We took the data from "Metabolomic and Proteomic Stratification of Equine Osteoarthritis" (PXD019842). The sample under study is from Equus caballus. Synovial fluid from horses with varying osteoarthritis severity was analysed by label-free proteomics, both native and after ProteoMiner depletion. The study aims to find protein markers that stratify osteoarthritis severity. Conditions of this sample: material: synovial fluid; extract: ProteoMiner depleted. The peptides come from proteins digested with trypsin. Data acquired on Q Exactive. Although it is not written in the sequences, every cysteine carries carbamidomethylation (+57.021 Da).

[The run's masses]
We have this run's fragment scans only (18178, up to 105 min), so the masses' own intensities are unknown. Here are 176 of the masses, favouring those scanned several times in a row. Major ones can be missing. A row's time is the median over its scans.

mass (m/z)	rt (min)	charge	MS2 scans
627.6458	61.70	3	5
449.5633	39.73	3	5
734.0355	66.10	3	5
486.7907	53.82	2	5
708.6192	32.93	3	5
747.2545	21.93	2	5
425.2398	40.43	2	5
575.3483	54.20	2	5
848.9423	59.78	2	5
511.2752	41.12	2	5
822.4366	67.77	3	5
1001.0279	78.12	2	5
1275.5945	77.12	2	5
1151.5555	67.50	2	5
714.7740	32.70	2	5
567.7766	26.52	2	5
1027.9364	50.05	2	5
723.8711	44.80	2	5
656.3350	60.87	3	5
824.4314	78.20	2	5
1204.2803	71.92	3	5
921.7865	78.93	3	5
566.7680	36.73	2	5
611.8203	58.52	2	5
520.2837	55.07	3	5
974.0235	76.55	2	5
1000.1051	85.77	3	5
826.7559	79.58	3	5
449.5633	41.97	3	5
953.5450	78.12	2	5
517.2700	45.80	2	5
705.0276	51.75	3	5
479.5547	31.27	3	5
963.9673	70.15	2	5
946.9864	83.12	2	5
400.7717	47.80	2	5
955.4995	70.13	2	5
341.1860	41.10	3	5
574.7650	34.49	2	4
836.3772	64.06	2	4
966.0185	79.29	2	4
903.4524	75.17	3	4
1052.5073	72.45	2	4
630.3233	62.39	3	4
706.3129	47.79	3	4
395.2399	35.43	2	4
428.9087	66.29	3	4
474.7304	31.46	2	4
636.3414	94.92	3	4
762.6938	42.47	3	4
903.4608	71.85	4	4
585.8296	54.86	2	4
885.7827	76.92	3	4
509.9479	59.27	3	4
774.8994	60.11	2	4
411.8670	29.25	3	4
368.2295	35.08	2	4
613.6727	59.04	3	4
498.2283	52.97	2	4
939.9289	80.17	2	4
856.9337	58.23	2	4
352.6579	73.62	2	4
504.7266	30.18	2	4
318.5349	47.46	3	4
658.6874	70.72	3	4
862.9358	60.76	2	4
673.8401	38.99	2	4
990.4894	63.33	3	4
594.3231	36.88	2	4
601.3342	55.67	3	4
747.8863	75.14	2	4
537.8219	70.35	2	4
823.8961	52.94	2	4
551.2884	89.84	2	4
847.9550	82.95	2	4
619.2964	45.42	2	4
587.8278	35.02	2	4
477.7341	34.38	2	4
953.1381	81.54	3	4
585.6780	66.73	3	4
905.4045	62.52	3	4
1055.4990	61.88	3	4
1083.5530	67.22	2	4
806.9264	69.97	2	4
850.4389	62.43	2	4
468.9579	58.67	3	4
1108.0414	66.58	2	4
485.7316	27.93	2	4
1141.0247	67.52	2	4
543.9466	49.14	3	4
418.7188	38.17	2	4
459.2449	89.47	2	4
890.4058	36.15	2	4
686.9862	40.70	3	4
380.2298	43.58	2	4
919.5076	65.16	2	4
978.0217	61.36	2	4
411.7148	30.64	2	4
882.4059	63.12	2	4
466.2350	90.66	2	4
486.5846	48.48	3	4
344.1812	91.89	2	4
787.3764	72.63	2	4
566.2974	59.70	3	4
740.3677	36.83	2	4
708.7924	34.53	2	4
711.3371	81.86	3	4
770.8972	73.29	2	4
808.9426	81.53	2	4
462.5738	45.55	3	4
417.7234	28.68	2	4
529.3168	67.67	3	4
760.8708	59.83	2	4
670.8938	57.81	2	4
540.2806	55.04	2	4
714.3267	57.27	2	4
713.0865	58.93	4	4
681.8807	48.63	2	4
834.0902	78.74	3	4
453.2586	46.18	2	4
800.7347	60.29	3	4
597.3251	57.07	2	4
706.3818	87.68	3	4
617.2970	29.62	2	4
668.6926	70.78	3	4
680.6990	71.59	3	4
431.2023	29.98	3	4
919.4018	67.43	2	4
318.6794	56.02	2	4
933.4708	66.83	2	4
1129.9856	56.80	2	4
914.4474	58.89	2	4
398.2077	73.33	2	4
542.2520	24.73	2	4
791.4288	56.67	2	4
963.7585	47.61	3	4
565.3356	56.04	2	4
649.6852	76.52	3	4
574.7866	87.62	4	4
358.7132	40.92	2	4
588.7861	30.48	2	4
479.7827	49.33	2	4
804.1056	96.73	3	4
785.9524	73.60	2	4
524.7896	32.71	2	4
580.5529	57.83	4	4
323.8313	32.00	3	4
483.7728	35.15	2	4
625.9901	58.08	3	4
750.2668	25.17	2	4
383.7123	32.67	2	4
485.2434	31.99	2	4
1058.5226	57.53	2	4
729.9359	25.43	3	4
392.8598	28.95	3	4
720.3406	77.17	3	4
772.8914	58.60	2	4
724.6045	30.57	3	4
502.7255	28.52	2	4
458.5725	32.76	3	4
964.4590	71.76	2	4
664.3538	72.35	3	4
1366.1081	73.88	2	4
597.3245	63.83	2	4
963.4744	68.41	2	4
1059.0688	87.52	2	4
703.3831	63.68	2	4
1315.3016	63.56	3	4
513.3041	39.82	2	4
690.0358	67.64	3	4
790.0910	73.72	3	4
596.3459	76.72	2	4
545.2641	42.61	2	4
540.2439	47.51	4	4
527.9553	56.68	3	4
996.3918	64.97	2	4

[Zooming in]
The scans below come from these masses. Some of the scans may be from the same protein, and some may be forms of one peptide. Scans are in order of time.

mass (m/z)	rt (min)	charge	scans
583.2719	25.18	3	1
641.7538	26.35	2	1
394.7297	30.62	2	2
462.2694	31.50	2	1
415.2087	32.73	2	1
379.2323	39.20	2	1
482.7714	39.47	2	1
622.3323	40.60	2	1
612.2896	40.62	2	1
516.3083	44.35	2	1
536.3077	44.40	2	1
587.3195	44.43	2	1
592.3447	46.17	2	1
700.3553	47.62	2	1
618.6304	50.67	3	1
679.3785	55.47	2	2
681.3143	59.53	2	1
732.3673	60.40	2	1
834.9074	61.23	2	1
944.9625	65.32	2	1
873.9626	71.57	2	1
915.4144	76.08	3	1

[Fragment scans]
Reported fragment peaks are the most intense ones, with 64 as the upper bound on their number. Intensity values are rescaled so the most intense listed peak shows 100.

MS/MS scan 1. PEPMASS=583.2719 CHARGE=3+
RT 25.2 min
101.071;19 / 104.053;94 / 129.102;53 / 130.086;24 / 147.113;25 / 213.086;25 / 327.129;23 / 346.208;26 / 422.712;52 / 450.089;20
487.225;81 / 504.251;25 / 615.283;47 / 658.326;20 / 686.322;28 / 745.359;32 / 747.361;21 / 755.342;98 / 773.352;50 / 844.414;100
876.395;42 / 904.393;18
Leading candidate: RNTDQASMPDNTAAQK
Estimated probability: 99%
From: Myosin-9 (MYH9, F6X485)
Fragment assignments: 147.113 = y1 | 346.208 = y3 | 747.361 = y7 | 844.414 = y8 | 422.712 = y8^2+ | 487.225 = b4 | 615.283 = b5 | 686.322 = b6 | 773.352 = b7 | 904.393 = b8 | 129.102 = y1-H2O | 130.086 = y1-NH3 | 755.342 = b7-H2O | 658.326 = a6 | 745.359 = a7 | 876.395 = a8 | 213.086 = internal PD | 327.129 = internal PDN | 101.071 = imm Q | 104.053 = imm M

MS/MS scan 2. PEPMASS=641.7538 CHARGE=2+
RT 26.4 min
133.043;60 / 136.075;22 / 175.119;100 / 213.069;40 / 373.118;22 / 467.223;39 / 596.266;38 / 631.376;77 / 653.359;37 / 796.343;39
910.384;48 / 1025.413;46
Leading candidate: CPDNAEEYER
Estimated probability: 99%
From: Cytoplasmic FMR1-interacting protein (CYFIP1, A0A3Q2H094)
Fragment assignments: 175.119 = y1 | 467.223 = y3 | 596.266 = y4 | 796.343 = y6 | 910.384 = y7 | 1025.413 = y8 | 373.118 = b3 | 133.043 = a1 | 136.075 = imm Y

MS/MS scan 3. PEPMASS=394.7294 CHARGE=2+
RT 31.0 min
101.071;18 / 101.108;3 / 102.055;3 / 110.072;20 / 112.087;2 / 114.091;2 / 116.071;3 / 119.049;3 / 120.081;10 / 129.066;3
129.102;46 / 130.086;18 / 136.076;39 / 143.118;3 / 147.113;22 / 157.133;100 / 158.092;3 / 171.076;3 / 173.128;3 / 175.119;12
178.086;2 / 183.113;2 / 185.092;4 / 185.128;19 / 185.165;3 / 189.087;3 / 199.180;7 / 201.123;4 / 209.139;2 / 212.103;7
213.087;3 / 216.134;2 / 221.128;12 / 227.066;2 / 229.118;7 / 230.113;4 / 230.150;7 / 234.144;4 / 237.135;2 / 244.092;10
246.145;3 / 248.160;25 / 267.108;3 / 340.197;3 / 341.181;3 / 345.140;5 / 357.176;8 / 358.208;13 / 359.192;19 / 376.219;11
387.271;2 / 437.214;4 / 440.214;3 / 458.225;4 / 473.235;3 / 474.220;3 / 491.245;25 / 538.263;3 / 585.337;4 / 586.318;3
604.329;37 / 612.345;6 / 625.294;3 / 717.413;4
Leading candidate: ALLDQTK
Estimated probability: 99%
From: Talin 1 (TLN1, A0A9L0T6A2)
Fragment assignments: 147.113 = y1 | 248.160 = y2 | 376.219 = y3 | 491.245 = y4 | 604.329 = y5 | 717.413 = y6 | 185.128 = b2 | 129.102 = y1-H2O | 130.086 = y1-NH3 | 230.150 = y2-H2O | 358.208 = y3-H2O | 359.192 = y3-NH3 | 473.235 = y4-H2O | 474.220 = y4-NH3 | 586.318 = y5-H2O | 157.133 = a2 | 201.123 = internal LD-CO | 212.103 = internal QT-H2O | 229.118 = internal LD | 230.113 = internal QT | 244.092 = internal DQ | 345.140 = internal DQT | 357.176 = internal LDQ | 458.225 = internal LDQT | 101.071 = imm Q | 101.108 = imm K

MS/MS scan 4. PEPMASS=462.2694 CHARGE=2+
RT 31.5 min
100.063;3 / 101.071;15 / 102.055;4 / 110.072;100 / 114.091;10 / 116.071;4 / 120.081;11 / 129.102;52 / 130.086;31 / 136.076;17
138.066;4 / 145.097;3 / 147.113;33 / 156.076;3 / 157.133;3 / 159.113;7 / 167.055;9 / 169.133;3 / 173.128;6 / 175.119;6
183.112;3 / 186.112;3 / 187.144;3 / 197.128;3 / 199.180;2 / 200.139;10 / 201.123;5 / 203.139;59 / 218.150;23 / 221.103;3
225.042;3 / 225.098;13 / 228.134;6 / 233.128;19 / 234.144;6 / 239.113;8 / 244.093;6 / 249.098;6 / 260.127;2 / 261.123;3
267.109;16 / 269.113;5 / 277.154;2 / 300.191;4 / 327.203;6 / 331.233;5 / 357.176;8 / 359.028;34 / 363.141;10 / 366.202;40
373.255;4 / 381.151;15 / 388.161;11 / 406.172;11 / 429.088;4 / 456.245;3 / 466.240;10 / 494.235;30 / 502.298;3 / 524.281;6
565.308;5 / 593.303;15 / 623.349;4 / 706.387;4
Leading candidate: HENIVIAK
Estimated probability: 99%
From: Protein disulfide-isomerase (P4HB, F7B821)
Fragment assignments: 147.113 = y1 | 218.150 = y2 | 331.233 = y3 | 267.109 = b2 | 381.151 = b3 | 494.235 = b4 | 593.303 = b5 | 706.387 = b6 | 129.102 = y1-H2O | 130.086 = y1-NH3 | 200.139 = y2-H2O | 201.123 = y2-NH3 | 249.098 = b2-H2O | 363.141 = b3-H2O | 239.113 = a2 | 466.240 = a4 | 565.308 = a5 | 327.203 = internal NIV | 357.176 = internal ENI | 456.245 = internal ENIV | 102.055 = imm E | 110.072 = imm H

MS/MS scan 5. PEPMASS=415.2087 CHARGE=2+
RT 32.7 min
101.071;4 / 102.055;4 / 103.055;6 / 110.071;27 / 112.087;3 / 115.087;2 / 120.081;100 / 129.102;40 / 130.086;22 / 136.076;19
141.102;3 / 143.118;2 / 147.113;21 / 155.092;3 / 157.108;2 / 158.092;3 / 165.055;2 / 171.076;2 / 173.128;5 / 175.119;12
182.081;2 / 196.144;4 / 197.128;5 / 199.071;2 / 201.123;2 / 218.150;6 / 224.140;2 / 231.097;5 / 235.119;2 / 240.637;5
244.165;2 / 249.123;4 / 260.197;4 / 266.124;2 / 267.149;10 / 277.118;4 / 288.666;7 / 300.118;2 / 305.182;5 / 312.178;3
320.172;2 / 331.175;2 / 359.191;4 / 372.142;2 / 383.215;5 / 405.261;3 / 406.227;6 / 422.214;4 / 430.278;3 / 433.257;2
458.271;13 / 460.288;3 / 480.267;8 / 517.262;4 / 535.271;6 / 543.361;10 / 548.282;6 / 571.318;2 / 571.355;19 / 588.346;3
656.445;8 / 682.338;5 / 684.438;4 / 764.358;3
Leading candidate: FFETSAK
Estimated probability: 98%
From: a variant or close relative of small monomeric GTPase (RAB1A, A0A3Q2KRL5)
Fragment assignments: 147.113 = y1 | 218.150 = y2 | 305.182 = y3 | 406.227 = y4 | 535.271 = y5 | 682.338 = y6 | 129.102 = y1-H2O | 130.086 = y1-NH3 | 201.123 = y2-NH3 | 517.262 = y5-H2O | 267.149 = a2 | 102.055 = imm E | 120.081 = imm F
Looks chimeric with: RYIDTDPAHR (3+), giving 175.119 = y1 | 312.178 = y2 | 320.172 = b2 | 383.215 = y3 | 433.257 = b3 | 480.267 = y4 | 548.282 = b4 | 764.358 = b6

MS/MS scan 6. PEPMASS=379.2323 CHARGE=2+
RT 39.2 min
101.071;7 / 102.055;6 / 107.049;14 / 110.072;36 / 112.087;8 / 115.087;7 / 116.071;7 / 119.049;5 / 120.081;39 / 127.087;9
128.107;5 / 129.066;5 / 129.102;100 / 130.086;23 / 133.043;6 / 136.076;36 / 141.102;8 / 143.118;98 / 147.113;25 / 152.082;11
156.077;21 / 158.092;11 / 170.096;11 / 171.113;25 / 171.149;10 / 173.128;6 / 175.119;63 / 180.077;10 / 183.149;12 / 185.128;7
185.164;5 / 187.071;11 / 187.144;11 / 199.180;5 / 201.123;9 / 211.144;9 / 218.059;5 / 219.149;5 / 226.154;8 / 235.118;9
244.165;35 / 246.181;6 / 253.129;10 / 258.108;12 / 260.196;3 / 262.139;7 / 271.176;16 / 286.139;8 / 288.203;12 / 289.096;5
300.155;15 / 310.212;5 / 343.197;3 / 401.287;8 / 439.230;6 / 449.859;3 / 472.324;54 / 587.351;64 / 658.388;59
Leading candidate: VADALLR
Estimated probability: 98%
From: Guanylate binding protein 1 (GBP1, F7D8W6)
Fragment assignments: 175.119 = y1 | 288.203 = y2 | 401.287 = y3 | 472.324 = y4 | 587.351 = y5 | 658.388 = y6 | 171.113 = b2 | 286.139 = b3 | 158.092 = y1-NH3 | 271.176 = y2-NH3 | 143.118 = a2 | 185.128 = internal AL | 187.071 = internal AD | 258.108 = internal ADA | 300.155 = internal DAL | 112.087 = imm R-NH3

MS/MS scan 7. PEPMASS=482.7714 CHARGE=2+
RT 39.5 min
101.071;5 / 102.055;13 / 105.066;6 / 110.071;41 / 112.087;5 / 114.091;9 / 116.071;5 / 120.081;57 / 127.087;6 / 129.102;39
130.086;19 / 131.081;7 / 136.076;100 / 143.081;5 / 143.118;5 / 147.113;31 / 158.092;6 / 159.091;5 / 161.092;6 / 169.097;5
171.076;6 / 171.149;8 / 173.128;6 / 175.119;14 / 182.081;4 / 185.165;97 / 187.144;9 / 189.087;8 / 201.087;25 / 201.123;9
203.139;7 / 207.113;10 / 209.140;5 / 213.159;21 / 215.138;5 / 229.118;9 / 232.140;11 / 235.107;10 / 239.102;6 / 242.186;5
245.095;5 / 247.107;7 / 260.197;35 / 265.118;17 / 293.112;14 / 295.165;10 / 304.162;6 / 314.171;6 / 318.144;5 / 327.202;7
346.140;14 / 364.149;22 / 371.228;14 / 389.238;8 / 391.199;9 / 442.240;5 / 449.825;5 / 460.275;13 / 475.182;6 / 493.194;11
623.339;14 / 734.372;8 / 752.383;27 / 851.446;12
Leading candidate: IVEYAELK
Estimated probability: 99%
From: Cytoplasmic FMR1-interacting protein (CYFIP1, A0A3Q2H094)
Fragment assignments: 147.113 = y1 | 260.197 = y2 | 389.238 = y3 | 460.275 = y4 | 623.339 = y5 | 752.383 = y6 | 851.446 = y7 | 213.159 = b2 | 129.102 = y1-H2O | 130.086 = y1-NH3 | 242.186 = y2-H2O | 371.228 = y3-H2O | 734.372 = y6-H2O | 185.165 = a2 | 201.087 = internal AE | 201.123 = internal VE-CO | 207.113 = internal YA-CO | 229.118 = internal VE | 235.107 = internal YA | 265.118 = internal EY-CO | 293.112 = internal EY | 314.171 = internal AEL | 346.140 = internal EYA-H2O | 364.149 = internal EYA | 493.194 = internal EYAE | 102.055 = imm E | 136.076 = imm Y

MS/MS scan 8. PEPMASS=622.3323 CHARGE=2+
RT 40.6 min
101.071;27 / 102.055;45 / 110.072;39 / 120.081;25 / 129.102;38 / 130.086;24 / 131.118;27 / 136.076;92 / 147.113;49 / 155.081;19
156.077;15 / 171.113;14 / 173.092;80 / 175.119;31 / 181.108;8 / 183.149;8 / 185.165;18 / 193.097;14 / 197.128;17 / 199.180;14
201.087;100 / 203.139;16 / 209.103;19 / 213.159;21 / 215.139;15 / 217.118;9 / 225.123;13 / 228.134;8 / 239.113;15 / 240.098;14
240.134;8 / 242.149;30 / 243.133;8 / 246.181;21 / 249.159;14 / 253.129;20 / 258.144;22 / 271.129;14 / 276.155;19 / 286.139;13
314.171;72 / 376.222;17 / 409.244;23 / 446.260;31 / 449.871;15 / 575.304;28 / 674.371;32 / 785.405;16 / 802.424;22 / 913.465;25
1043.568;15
Leading candidate: AELQQVEGLEK
Estimated probability: 99%
From: RUN and FYVE domain-containing protein 1 (RUFY1, A0A9L0SXY9)
Fragment assignments: 147.113 = y1 | 276.155 = y2 | 446.260 = y4 | 575.304 = y5 | 674.371 = y6 | 802.424 = y7 | 1043.568 = y9 | 201.087 = b2 | 314.171 = b3 | 129.102 = y1-H2O | 130.086 = y1-NH3 | 258.144 = y2-H2O | 785.405 = y7-NH3 | 913.465 = y8-NH3 | 173.092 = a2 | 171.113 = internal GL | 215.139 = internal EL-CO | 225.123 = internal EL-H2O | 228.134 = internal QV | 242.149 = internal LQ | 243.133 = internal EL | 286.139 = internal VEG | 101.071 = imm Q | 102.055 = imm E

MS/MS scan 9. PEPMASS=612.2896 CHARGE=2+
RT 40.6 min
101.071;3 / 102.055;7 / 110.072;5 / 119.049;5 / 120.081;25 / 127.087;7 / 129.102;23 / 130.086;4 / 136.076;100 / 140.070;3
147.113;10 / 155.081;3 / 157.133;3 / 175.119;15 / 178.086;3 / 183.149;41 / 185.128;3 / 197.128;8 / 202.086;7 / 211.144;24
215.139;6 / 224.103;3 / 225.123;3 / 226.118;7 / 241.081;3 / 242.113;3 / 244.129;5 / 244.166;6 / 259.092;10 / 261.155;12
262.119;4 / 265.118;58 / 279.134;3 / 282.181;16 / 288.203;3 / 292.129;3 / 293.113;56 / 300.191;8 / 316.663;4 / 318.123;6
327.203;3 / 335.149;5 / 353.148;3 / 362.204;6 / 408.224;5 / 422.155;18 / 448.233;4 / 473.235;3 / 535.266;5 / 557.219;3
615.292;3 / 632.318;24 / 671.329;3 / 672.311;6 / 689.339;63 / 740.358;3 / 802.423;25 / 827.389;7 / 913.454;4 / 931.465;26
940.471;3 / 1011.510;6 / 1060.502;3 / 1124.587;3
Leading candidate: YEEIGPSICR
Estimated probability: 99%
From: Actin-related protein 3B-like protein (K9K2D8)
Fragment assignments: 175.119 = y1 | 335.149 = y2 | 448.233 = y3 | 535.266 = y4 | 632.318 = y5 | 316.663 = y5^2+ | 689.339 = y6 | 802.423 = y7 | 931.465 = y8 | 1060.502 = y9 | 293.113 = b2 | 422.155 = b3 | 318.123 = y2-NH3 | 615.292 = y5-NH3 | 671.329 = y6-H2O | 672.311 = y6-NH3 | 913.454 = y8-H2O | 265.118 = a2 | 127.087 = internal GP-CO | 155.081 = internal GP | 224.103 = internal GPS-H2O | 241.081 = internal EE-H2O | 242.113 = internal GPS | 259.092 = internal EE | 102.055 = imm E | 136.076 = imm Y

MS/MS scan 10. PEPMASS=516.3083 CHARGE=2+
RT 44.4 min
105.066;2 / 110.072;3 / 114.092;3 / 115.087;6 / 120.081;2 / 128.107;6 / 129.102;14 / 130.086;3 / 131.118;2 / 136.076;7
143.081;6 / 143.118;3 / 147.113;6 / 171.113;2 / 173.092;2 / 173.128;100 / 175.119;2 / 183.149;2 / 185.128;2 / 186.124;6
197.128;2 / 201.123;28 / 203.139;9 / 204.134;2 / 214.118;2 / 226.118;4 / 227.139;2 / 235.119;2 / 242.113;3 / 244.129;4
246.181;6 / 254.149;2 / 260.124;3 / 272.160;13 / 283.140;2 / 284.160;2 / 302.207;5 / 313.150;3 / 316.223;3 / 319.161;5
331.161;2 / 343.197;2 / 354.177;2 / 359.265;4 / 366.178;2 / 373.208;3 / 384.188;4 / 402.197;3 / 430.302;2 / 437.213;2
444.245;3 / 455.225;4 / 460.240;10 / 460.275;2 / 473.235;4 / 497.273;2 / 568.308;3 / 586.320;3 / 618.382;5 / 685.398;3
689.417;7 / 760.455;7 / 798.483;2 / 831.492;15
Leading candidate: SIAAATSALVK
Estimated probability: 99%
From: Talin 1 (TLN1, A0A9L0T6A2)
Fragment assignments: 147.113 = y1 | 246.181 = y2 | 359.265 = y3 | 430.302 = y4 | 618.382 = y6 | 689.417 = y7 | 760.455 = y8 | 831.492 = y9 | 201.123 = b2 | 272.160 = b3 | 343.197 = b4 | 129.102 = y1-H2O | 130.086 = y1-NH3 | 254.149 = b3-H2O | 497.273 = b6-H2O | 173.128 = a2 | 115.087 = internal AA-CO | 143.081 = internal AA | 173.092 = internal AT | 185.128 = internal IA | 214.118 = internal AAA | 226.118 = internal AAT-H2O | 242.113 = internal ATS-H2O | 244.129 = internal AAT | 260.124 = internal ATS | 331.161 = internal AATS | 373.208 = internal TSAL

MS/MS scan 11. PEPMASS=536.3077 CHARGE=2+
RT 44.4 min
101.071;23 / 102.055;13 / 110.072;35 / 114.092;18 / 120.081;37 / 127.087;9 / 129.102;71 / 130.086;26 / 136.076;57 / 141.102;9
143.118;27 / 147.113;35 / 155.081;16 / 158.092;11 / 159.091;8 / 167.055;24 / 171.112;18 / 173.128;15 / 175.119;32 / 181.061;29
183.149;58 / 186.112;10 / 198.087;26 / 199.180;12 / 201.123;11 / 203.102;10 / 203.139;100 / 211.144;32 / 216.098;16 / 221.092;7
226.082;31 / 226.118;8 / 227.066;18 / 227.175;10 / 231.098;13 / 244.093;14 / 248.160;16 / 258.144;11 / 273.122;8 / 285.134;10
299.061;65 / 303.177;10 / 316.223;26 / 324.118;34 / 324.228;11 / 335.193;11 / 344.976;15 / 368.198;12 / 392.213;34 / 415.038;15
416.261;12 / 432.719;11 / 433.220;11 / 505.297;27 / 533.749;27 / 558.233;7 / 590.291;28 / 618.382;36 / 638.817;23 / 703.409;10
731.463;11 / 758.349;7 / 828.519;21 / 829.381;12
Leading candidate: QDPLLIGSTK
Estimated probability: 99%
From: Fatty acid synthase (FASN, F7DDN1)
Fragment assignments: 147.113 = y1 | 248.160 = y2 | 335.193 = y3 | 392.213 = y4 | 505.297 = y5 | 618.382 = y6 | 731.463 = y7 | 828.519 = y8 | 244.093 = b2 | 129.102 = y1-H2O | 130.086 = y1-NH3 | 226.082 = b2-H2O | 227.066 = b2-NH3 | 324.118 = b3-NH3 | 101.071 = a1 | 216.098 = a2 | 258.144 = internal IGS | 324.228 = internal PLL

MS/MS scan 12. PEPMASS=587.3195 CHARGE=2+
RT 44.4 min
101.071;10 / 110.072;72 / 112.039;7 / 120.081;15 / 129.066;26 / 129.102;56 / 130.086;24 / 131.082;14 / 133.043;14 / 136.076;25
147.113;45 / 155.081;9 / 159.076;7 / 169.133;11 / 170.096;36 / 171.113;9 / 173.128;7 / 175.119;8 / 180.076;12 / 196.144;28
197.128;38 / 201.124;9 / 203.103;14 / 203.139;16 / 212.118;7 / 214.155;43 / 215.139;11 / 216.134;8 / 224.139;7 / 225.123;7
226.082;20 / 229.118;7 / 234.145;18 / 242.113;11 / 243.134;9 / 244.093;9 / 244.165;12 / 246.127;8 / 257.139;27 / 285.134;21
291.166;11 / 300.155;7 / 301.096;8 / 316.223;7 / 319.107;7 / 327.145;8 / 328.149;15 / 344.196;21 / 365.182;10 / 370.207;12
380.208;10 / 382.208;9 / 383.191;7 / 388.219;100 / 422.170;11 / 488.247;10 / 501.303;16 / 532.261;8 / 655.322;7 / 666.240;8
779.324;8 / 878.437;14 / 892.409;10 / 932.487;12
Leading candidate: QIGTCILPGSK
Estimated probability: 99%
From: Beta/alpha-defensin C-terminal domain-containing protein (A0A5F5PVM9)
Fragment assignments: 147.113 = y1 | 234.145 = y2 | 291.166 = y3 | 388.219 = y4 | 501.303 = y5 | 932.487 = y9 | 129.102 = y1-H2O | 130.086 = y1-NH3 | 216.134 = y2-H2O | 370.207 = y4-H2O | 224.139 = b2-H2O | 225.123 = b2-NH3 | 382.208 = b4-H2O | 383.191 = b4-NH3 | 655.322 = b6-H2O | 101.071 = a1 | 214.155 = a2 | 242.113 = internal PGS | 301.096 = internal GTC-H2O | 319.107 = internal GTC | 133.043 = imm C(cam)

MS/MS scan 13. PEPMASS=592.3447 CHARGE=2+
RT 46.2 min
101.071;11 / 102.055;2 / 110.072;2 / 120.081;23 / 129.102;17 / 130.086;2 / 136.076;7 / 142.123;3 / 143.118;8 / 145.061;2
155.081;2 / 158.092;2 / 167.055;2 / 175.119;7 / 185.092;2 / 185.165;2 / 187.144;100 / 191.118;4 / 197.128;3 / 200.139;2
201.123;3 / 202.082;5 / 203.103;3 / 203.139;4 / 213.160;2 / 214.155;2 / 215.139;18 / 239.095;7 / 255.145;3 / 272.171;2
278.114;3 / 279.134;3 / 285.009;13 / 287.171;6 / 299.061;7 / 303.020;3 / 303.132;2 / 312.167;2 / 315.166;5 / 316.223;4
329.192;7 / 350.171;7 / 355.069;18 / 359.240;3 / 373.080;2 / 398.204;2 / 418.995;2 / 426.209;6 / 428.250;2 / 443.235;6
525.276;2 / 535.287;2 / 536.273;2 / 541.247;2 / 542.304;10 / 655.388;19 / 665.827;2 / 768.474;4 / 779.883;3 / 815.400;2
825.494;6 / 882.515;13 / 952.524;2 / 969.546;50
Leading candidate: TLSGGIIVNGPR
Estimated probability: 99%
From: Guanylate binding protein 1 (GBP1, F7D8W6)
Fragment assignments: 175.119 = y1 | 272.171 = y2 | 329.192 = y3 | 443.235 = y4 | 542.304 = y5 | 655.388 = y6 | 768.474 = y7 | 825.494 = y8 | 882.515 = y9 | 969.546 = y10 | 215.139 = b2 | 158.092 = y1-NH3 | 255.145 = y2-NH3 | 312.167 = y3-NH3 | 426.209 = y4-NH3 | 525.276 = y5-NH3 | 952.524 = y10-NH3 | 197.128 = b2-H2O | 398.204 = b5-H2O | 187.144 = a2 | 145.061 = internal SG | 155.081 = internal GP | 185.165 = internal IV-CO | 201.123 = internal LS | 202.082 = internal SGG | 213.160 = internal IV | 315.166 = internal LSGG

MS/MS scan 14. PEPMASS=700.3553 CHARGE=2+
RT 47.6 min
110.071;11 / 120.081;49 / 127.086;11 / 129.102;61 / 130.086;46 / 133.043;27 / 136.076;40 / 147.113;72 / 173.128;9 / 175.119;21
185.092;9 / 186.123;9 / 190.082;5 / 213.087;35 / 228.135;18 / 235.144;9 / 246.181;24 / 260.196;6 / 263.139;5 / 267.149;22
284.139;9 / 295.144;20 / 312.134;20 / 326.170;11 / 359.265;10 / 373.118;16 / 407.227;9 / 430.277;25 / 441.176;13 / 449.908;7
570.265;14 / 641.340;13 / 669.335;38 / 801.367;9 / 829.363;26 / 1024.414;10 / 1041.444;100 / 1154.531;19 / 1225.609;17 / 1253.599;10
Leading candidate: RYSYVCPDLVK
Estimated probability: 99%
From: Actin-related protein 3B-like protein (K9K2D8)
Fragment assignments: 147.113 = y1 | 246.181 = y2 | 359.265 = y3 | 570.265 = b4 | 669.335 = b5 | 829.363 = b6 | 1041.444 = b8 | 1154.531 = b9 | 1253.599 = b10 | 129.102 = y1-H2O | 130.086 = y1-NH3 | 1024.414 = b8-NH3 | 641.340 = a5 | 801.367 = a6 | 1225.609 = a10 | 185.092 = internal PD-CO | 213.087 = internal PD | 235.144 = internal YV-CO | 263.139 = internal YV | 326.170 = internal PDL | 373.118 = internal CPD | 133.043 = imm C(cam) | 136.076 = imm Y

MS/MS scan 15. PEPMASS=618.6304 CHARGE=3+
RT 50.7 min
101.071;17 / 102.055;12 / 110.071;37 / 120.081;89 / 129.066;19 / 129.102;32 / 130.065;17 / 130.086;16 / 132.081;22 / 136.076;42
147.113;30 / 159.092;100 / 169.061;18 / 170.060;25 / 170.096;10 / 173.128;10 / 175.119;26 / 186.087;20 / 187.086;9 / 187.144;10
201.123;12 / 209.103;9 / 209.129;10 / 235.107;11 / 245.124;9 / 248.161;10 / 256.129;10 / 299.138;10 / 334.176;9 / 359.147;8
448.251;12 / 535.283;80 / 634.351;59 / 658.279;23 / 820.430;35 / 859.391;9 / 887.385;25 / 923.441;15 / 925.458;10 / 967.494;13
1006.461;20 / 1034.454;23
Leading candidate: AEREGDTQFWVSSVSR
Estimated probability: 90%
From: CD109 antigen (CD109, A0A3Q2H3X2)
Fragment assignments: 175.119 = y1 | 448.251 = y4 | 535.283 = y5 | 634.351 = y6 | 820.430 = y7 | 967.494 = y8 | 658.279 = b6 | 887.385 = b8 | 1034.454 = b9 | 245.124 = y2-NH3 | 235.107 = b4-NH3^2+ | 859.391 = a8 | 1006.461 = a9 | 101.071 = imm Q | 102.055 = imm E | 120.081 = imm F | 159.092 = imm W

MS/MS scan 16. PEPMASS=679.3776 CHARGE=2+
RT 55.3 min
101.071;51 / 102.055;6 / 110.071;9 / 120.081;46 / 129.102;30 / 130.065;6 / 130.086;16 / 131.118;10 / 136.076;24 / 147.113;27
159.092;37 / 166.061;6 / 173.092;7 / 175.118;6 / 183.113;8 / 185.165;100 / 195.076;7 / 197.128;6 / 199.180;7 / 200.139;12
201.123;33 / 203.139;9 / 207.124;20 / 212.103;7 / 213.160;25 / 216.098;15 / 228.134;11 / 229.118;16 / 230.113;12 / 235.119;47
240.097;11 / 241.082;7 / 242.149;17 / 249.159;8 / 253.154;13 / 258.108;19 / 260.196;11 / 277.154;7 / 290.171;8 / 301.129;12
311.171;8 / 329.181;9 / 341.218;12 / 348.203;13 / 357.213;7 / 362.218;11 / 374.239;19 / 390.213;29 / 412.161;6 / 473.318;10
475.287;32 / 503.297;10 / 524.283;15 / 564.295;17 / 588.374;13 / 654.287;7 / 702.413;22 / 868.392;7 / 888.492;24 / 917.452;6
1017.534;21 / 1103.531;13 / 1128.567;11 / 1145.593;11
Leading candidate: VIQEWNLTNIK
Estimated probability: 99%
From: Talin 1 (TLN1, A0A9L0T6A2)
Fragment assignments: 147.113 = y1 | 260.196 = y2 | 374.239 = y3 | 475.287 = y4 | 588.374 = y5 | 702.413 = y6 | 888.492 = y7 | 1017.534 = y8 | 1145.593 = y9 | 213.160 = b2 | 341.218 = b3 | 129.102 = y1-H2O | 130.086 = y1-NH3 | 357.213 = y3-NH3 | 1128.567 = y9-NH3 | 564.295 = y9-H2O^2+ | 185.165 = a2 | 311.171 = internal NLT-H2O | 329.181 = internal NLT | 101.071 = imm Q | 102.055 = imm E | 159.092 = imm W

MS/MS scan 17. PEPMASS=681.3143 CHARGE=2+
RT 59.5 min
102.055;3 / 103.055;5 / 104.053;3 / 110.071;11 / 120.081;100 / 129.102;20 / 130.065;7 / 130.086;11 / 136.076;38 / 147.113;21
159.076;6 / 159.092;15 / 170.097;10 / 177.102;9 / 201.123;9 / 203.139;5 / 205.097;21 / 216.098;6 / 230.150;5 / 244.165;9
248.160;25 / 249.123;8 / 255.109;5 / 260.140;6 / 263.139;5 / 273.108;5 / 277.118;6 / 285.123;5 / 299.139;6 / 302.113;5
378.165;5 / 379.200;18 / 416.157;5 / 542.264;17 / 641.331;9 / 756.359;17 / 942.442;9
Leading candidate: FGTNWDVYMTK
Estimated probability: 99%
From: Cytidine deaminase (A0A9L0TJZ7)
Fragment assignments: 147.113 = y1 | 248.160 = y2 | 379.200 = y3 | 542.264 = y4 | 641.331 = y5 | 756.359 = y6 | 942.442 = y7 | 205.097 = b2 | 129.102 = y1-H2O | 130.086 = y1-NH3 | 230.150 = y2-H2O | 177.102 = a2 | 159.076 = internal GT | 216.098 = internal TN | 263.139 = internal VY | 302.113 = internal WD | 378.165 = internal DVY | 416.157 = internal NWD | 104.053 = imm M | 120.081 = imm F | 136.076 = imm Y | 159.092 = imm W

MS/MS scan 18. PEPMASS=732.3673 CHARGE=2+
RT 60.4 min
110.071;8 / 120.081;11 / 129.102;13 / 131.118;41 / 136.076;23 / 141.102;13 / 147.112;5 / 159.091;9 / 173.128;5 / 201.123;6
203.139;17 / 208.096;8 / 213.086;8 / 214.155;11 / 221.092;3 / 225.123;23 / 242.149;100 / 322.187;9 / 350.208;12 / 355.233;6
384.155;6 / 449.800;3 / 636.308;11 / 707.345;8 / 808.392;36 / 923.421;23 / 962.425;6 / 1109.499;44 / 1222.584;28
Leading candidate: LQIWDTAGQERF
Estimated probability: 95%
From: small monomeric GTPase (RAB1A, A0A3Q2KRL5)
Fragment assignments: 322.187 = y2 | 636.308 = y5 | 707.345 = y6 | 808.392 = y7 | 923.421 = y8 | 1109.499 = y9 | 1222.584 = y10 | 242.149 = b2 | 355.233 = b3 | 225.123 = b2-NH3 | 214.155 = a2 | 120.081 = imm F | 159.091 = imm W

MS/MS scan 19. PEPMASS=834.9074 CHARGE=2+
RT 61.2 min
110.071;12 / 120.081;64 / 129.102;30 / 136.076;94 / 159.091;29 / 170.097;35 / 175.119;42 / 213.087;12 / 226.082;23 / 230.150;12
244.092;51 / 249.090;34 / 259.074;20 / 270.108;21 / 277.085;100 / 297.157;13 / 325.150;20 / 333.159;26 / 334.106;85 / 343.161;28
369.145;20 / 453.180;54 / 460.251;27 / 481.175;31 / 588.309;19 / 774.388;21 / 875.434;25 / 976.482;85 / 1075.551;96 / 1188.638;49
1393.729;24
Leading candidate: M(ox)EGFIVTTWQGEVR
Estimated probability: 99%
From: Prostaglandin reductase 1 (PTGR1, A0A9L0S2F1)
Fragment assignments: 175.119 = y1 | 460.251 = y4 | 588.309 = y5 | 774.388 = y6 | 875.434 = y7 | 976.482 = y8 | 1075.551 = y9 | 1188.638 = y10 | 277.085 = b2 | 334.106 = b3 | 481.175 = b4 | 213.087 = b2-CH4SO | 259.074 = b2-H2O | 270.108 = b3-CH4SO | 249.090 = a2 | 453.180 = a4 | 120.081 = imm F | 159.091 = imm W

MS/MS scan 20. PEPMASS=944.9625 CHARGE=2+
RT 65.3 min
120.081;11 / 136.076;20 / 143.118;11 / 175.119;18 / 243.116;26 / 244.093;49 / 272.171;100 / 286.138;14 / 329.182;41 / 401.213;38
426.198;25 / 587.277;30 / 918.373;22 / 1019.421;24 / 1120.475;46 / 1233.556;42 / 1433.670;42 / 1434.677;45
Leading candidate: ADGLVSLLTTSEDADEPR
Estimated probability: 99%
From: Galactokinase 1 (GALK1, F7DHW2)
Fragment assignments: 175.119 = y1 | 272.171 = y2 | 401.213 = y3 | 587.277 = y5 | 918.373 = y8 | 1019.421 = y9 | 1120.475 = y10 | 1233.556 = y11 | 1433.670 = y13 | 244.093 = b3 | 286.138 = internal DGL | 1434.677 = y13 isotope

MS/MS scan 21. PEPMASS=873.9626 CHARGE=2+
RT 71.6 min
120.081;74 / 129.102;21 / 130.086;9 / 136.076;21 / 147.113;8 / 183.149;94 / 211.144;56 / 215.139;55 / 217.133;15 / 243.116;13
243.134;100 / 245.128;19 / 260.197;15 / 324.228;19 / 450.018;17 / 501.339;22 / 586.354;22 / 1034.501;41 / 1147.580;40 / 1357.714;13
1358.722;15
Leading candidate: IEFPILDDSSELQLK
Estimated probability: 99%
From: CD109 antigen (CD109, A0A3Q2H3X2)
Fragment assignments: 147.113 = y1 | 260.197 = y2 | 501.339 = y4 | 1034.501 = y9 | 1147.580 = y10 | 1357.714 = y12 | 243.134 = b2 | 129.102 = y1-H2O | 130.086 = y1-NH3 | 215.139 = a2 | 183.149 = internal PI-CO | 211.144 = internal PI | 217.133 = internal FP-CO | 245.128 = internal FP | 324.228 = internal PIL | 120.081 = imm F | 1358.722 = y12 isotope

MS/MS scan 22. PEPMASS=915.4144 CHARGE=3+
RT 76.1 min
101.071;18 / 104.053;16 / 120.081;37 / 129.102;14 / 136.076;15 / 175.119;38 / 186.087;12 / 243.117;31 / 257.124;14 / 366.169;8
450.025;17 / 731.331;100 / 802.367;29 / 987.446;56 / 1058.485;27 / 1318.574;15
Leading candidate: FGQDFNTFLEAGVEMAGQAPSQEDR
Estimated probability: 90%
From: Talin 1 (TLN1, A0A9L0T6A2)
Fragment assignments: 175.119 = y1 | 731.331 = y6 | 366.169 = y6^2+ | 802.367 = y7 | 987.446 = y9 | 1058.485 = y10 | 1318.574 = y12 | 186.087 = internal GQ | 257.124 = internal AGQ | 101.071 = imm Q | 104.053 = imm M | 120.081 = imm F

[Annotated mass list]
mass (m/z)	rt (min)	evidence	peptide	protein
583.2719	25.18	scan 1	RNTDQASMPDNTAAQK	MYH9
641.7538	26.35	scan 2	CPDNAEEYER	CYFIP1
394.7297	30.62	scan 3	ALLDQTK	TLN1
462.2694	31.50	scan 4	HENIVIAK	P4HB
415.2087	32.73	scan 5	FFETSAK	a variant or close relative of RAB1A
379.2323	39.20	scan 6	VADALLR	GBP1
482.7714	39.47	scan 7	IVEYAELK	CYFIP1
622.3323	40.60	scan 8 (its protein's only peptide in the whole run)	AELQQVEGLEK	RUFY1 (rests on one peptide)
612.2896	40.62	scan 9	YEEIGPSICR	Actin-related protein 3B-like protein (K9K2D8)
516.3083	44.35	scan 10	SIAAATSALVK	TLN1
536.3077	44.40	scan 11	QDPLLIGSTK	FASN
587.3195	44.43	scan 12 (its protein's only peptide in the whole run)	QIGTCILPGSK	Beta/alpha-defensin C-terminal domain-containing protein (A0A5F5PVM9) (rests on one peptide)
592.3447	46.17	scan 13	TLSGGIIVNGPR	GBP1
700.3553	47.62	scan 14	RYSYVCPDLVK	Actin-related protein 3B-like protein (K9K2D8)
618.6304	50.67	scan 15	AEREGDTQFWVSSVSR	CD109
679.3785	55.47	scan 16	VIQEWNLTNIK	TLN1
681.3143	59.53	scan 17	FGTNWDVYMTK	Cytidine deaminase (A0A9L0TJZ7)
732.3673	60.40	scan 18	LQIWDTAGQERF	RAB1A
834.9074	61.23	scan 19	M(ox)EGFIVTTWQGEVR	PTGR1
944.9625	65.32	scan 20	ADGLVSLLTTSEDADEPR	GALK1
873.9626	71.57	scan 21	IEFPILDDSSELQLK	CD109
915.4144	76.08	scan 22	FGQDFNTFLEAGVEMAGQAPSQEDR	TLN1

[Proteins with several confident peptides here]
- Scans 2 and 7: 2 peptides of Cytoplasmic FMR1-interacting protein (CYFIP1, A0A3Q2H094). These scans cover residues 428-437 and 955-962 of its 1225 residues.
- Scans 3, 10, 16 and 22: 4 peptides of Talin 1 (TLN1, A0A9L0T6A2). These scans cover residues 347-357, 1274-1298, 1760-1766 and 2454-2464 of its 2644 residues.
- Scans 5 and 18: 2 peptides of small monomeric GTPase (RAB1A, A0A3Q2KRL5) or of its close relatives.
- Scans 6 and 13: 2 peptides of Guanylate binding protein 1 (GBP1, F7D8W6). These scans cover residues 279-290 and 469-475 of its 594 residues.
- Scans 9 and 14: 2 peptides of Actin-related protein 3B-like protein (K9K2D8). These scans cover residues 211-221 and 381-390 of its 399 residues.
- Scans 15 and 21: 2 peptides of CD109 antigen (CD109, A0A3Q2H3X2). These scans cover residues 505-519 and 1190-1205 of its 1520 residues.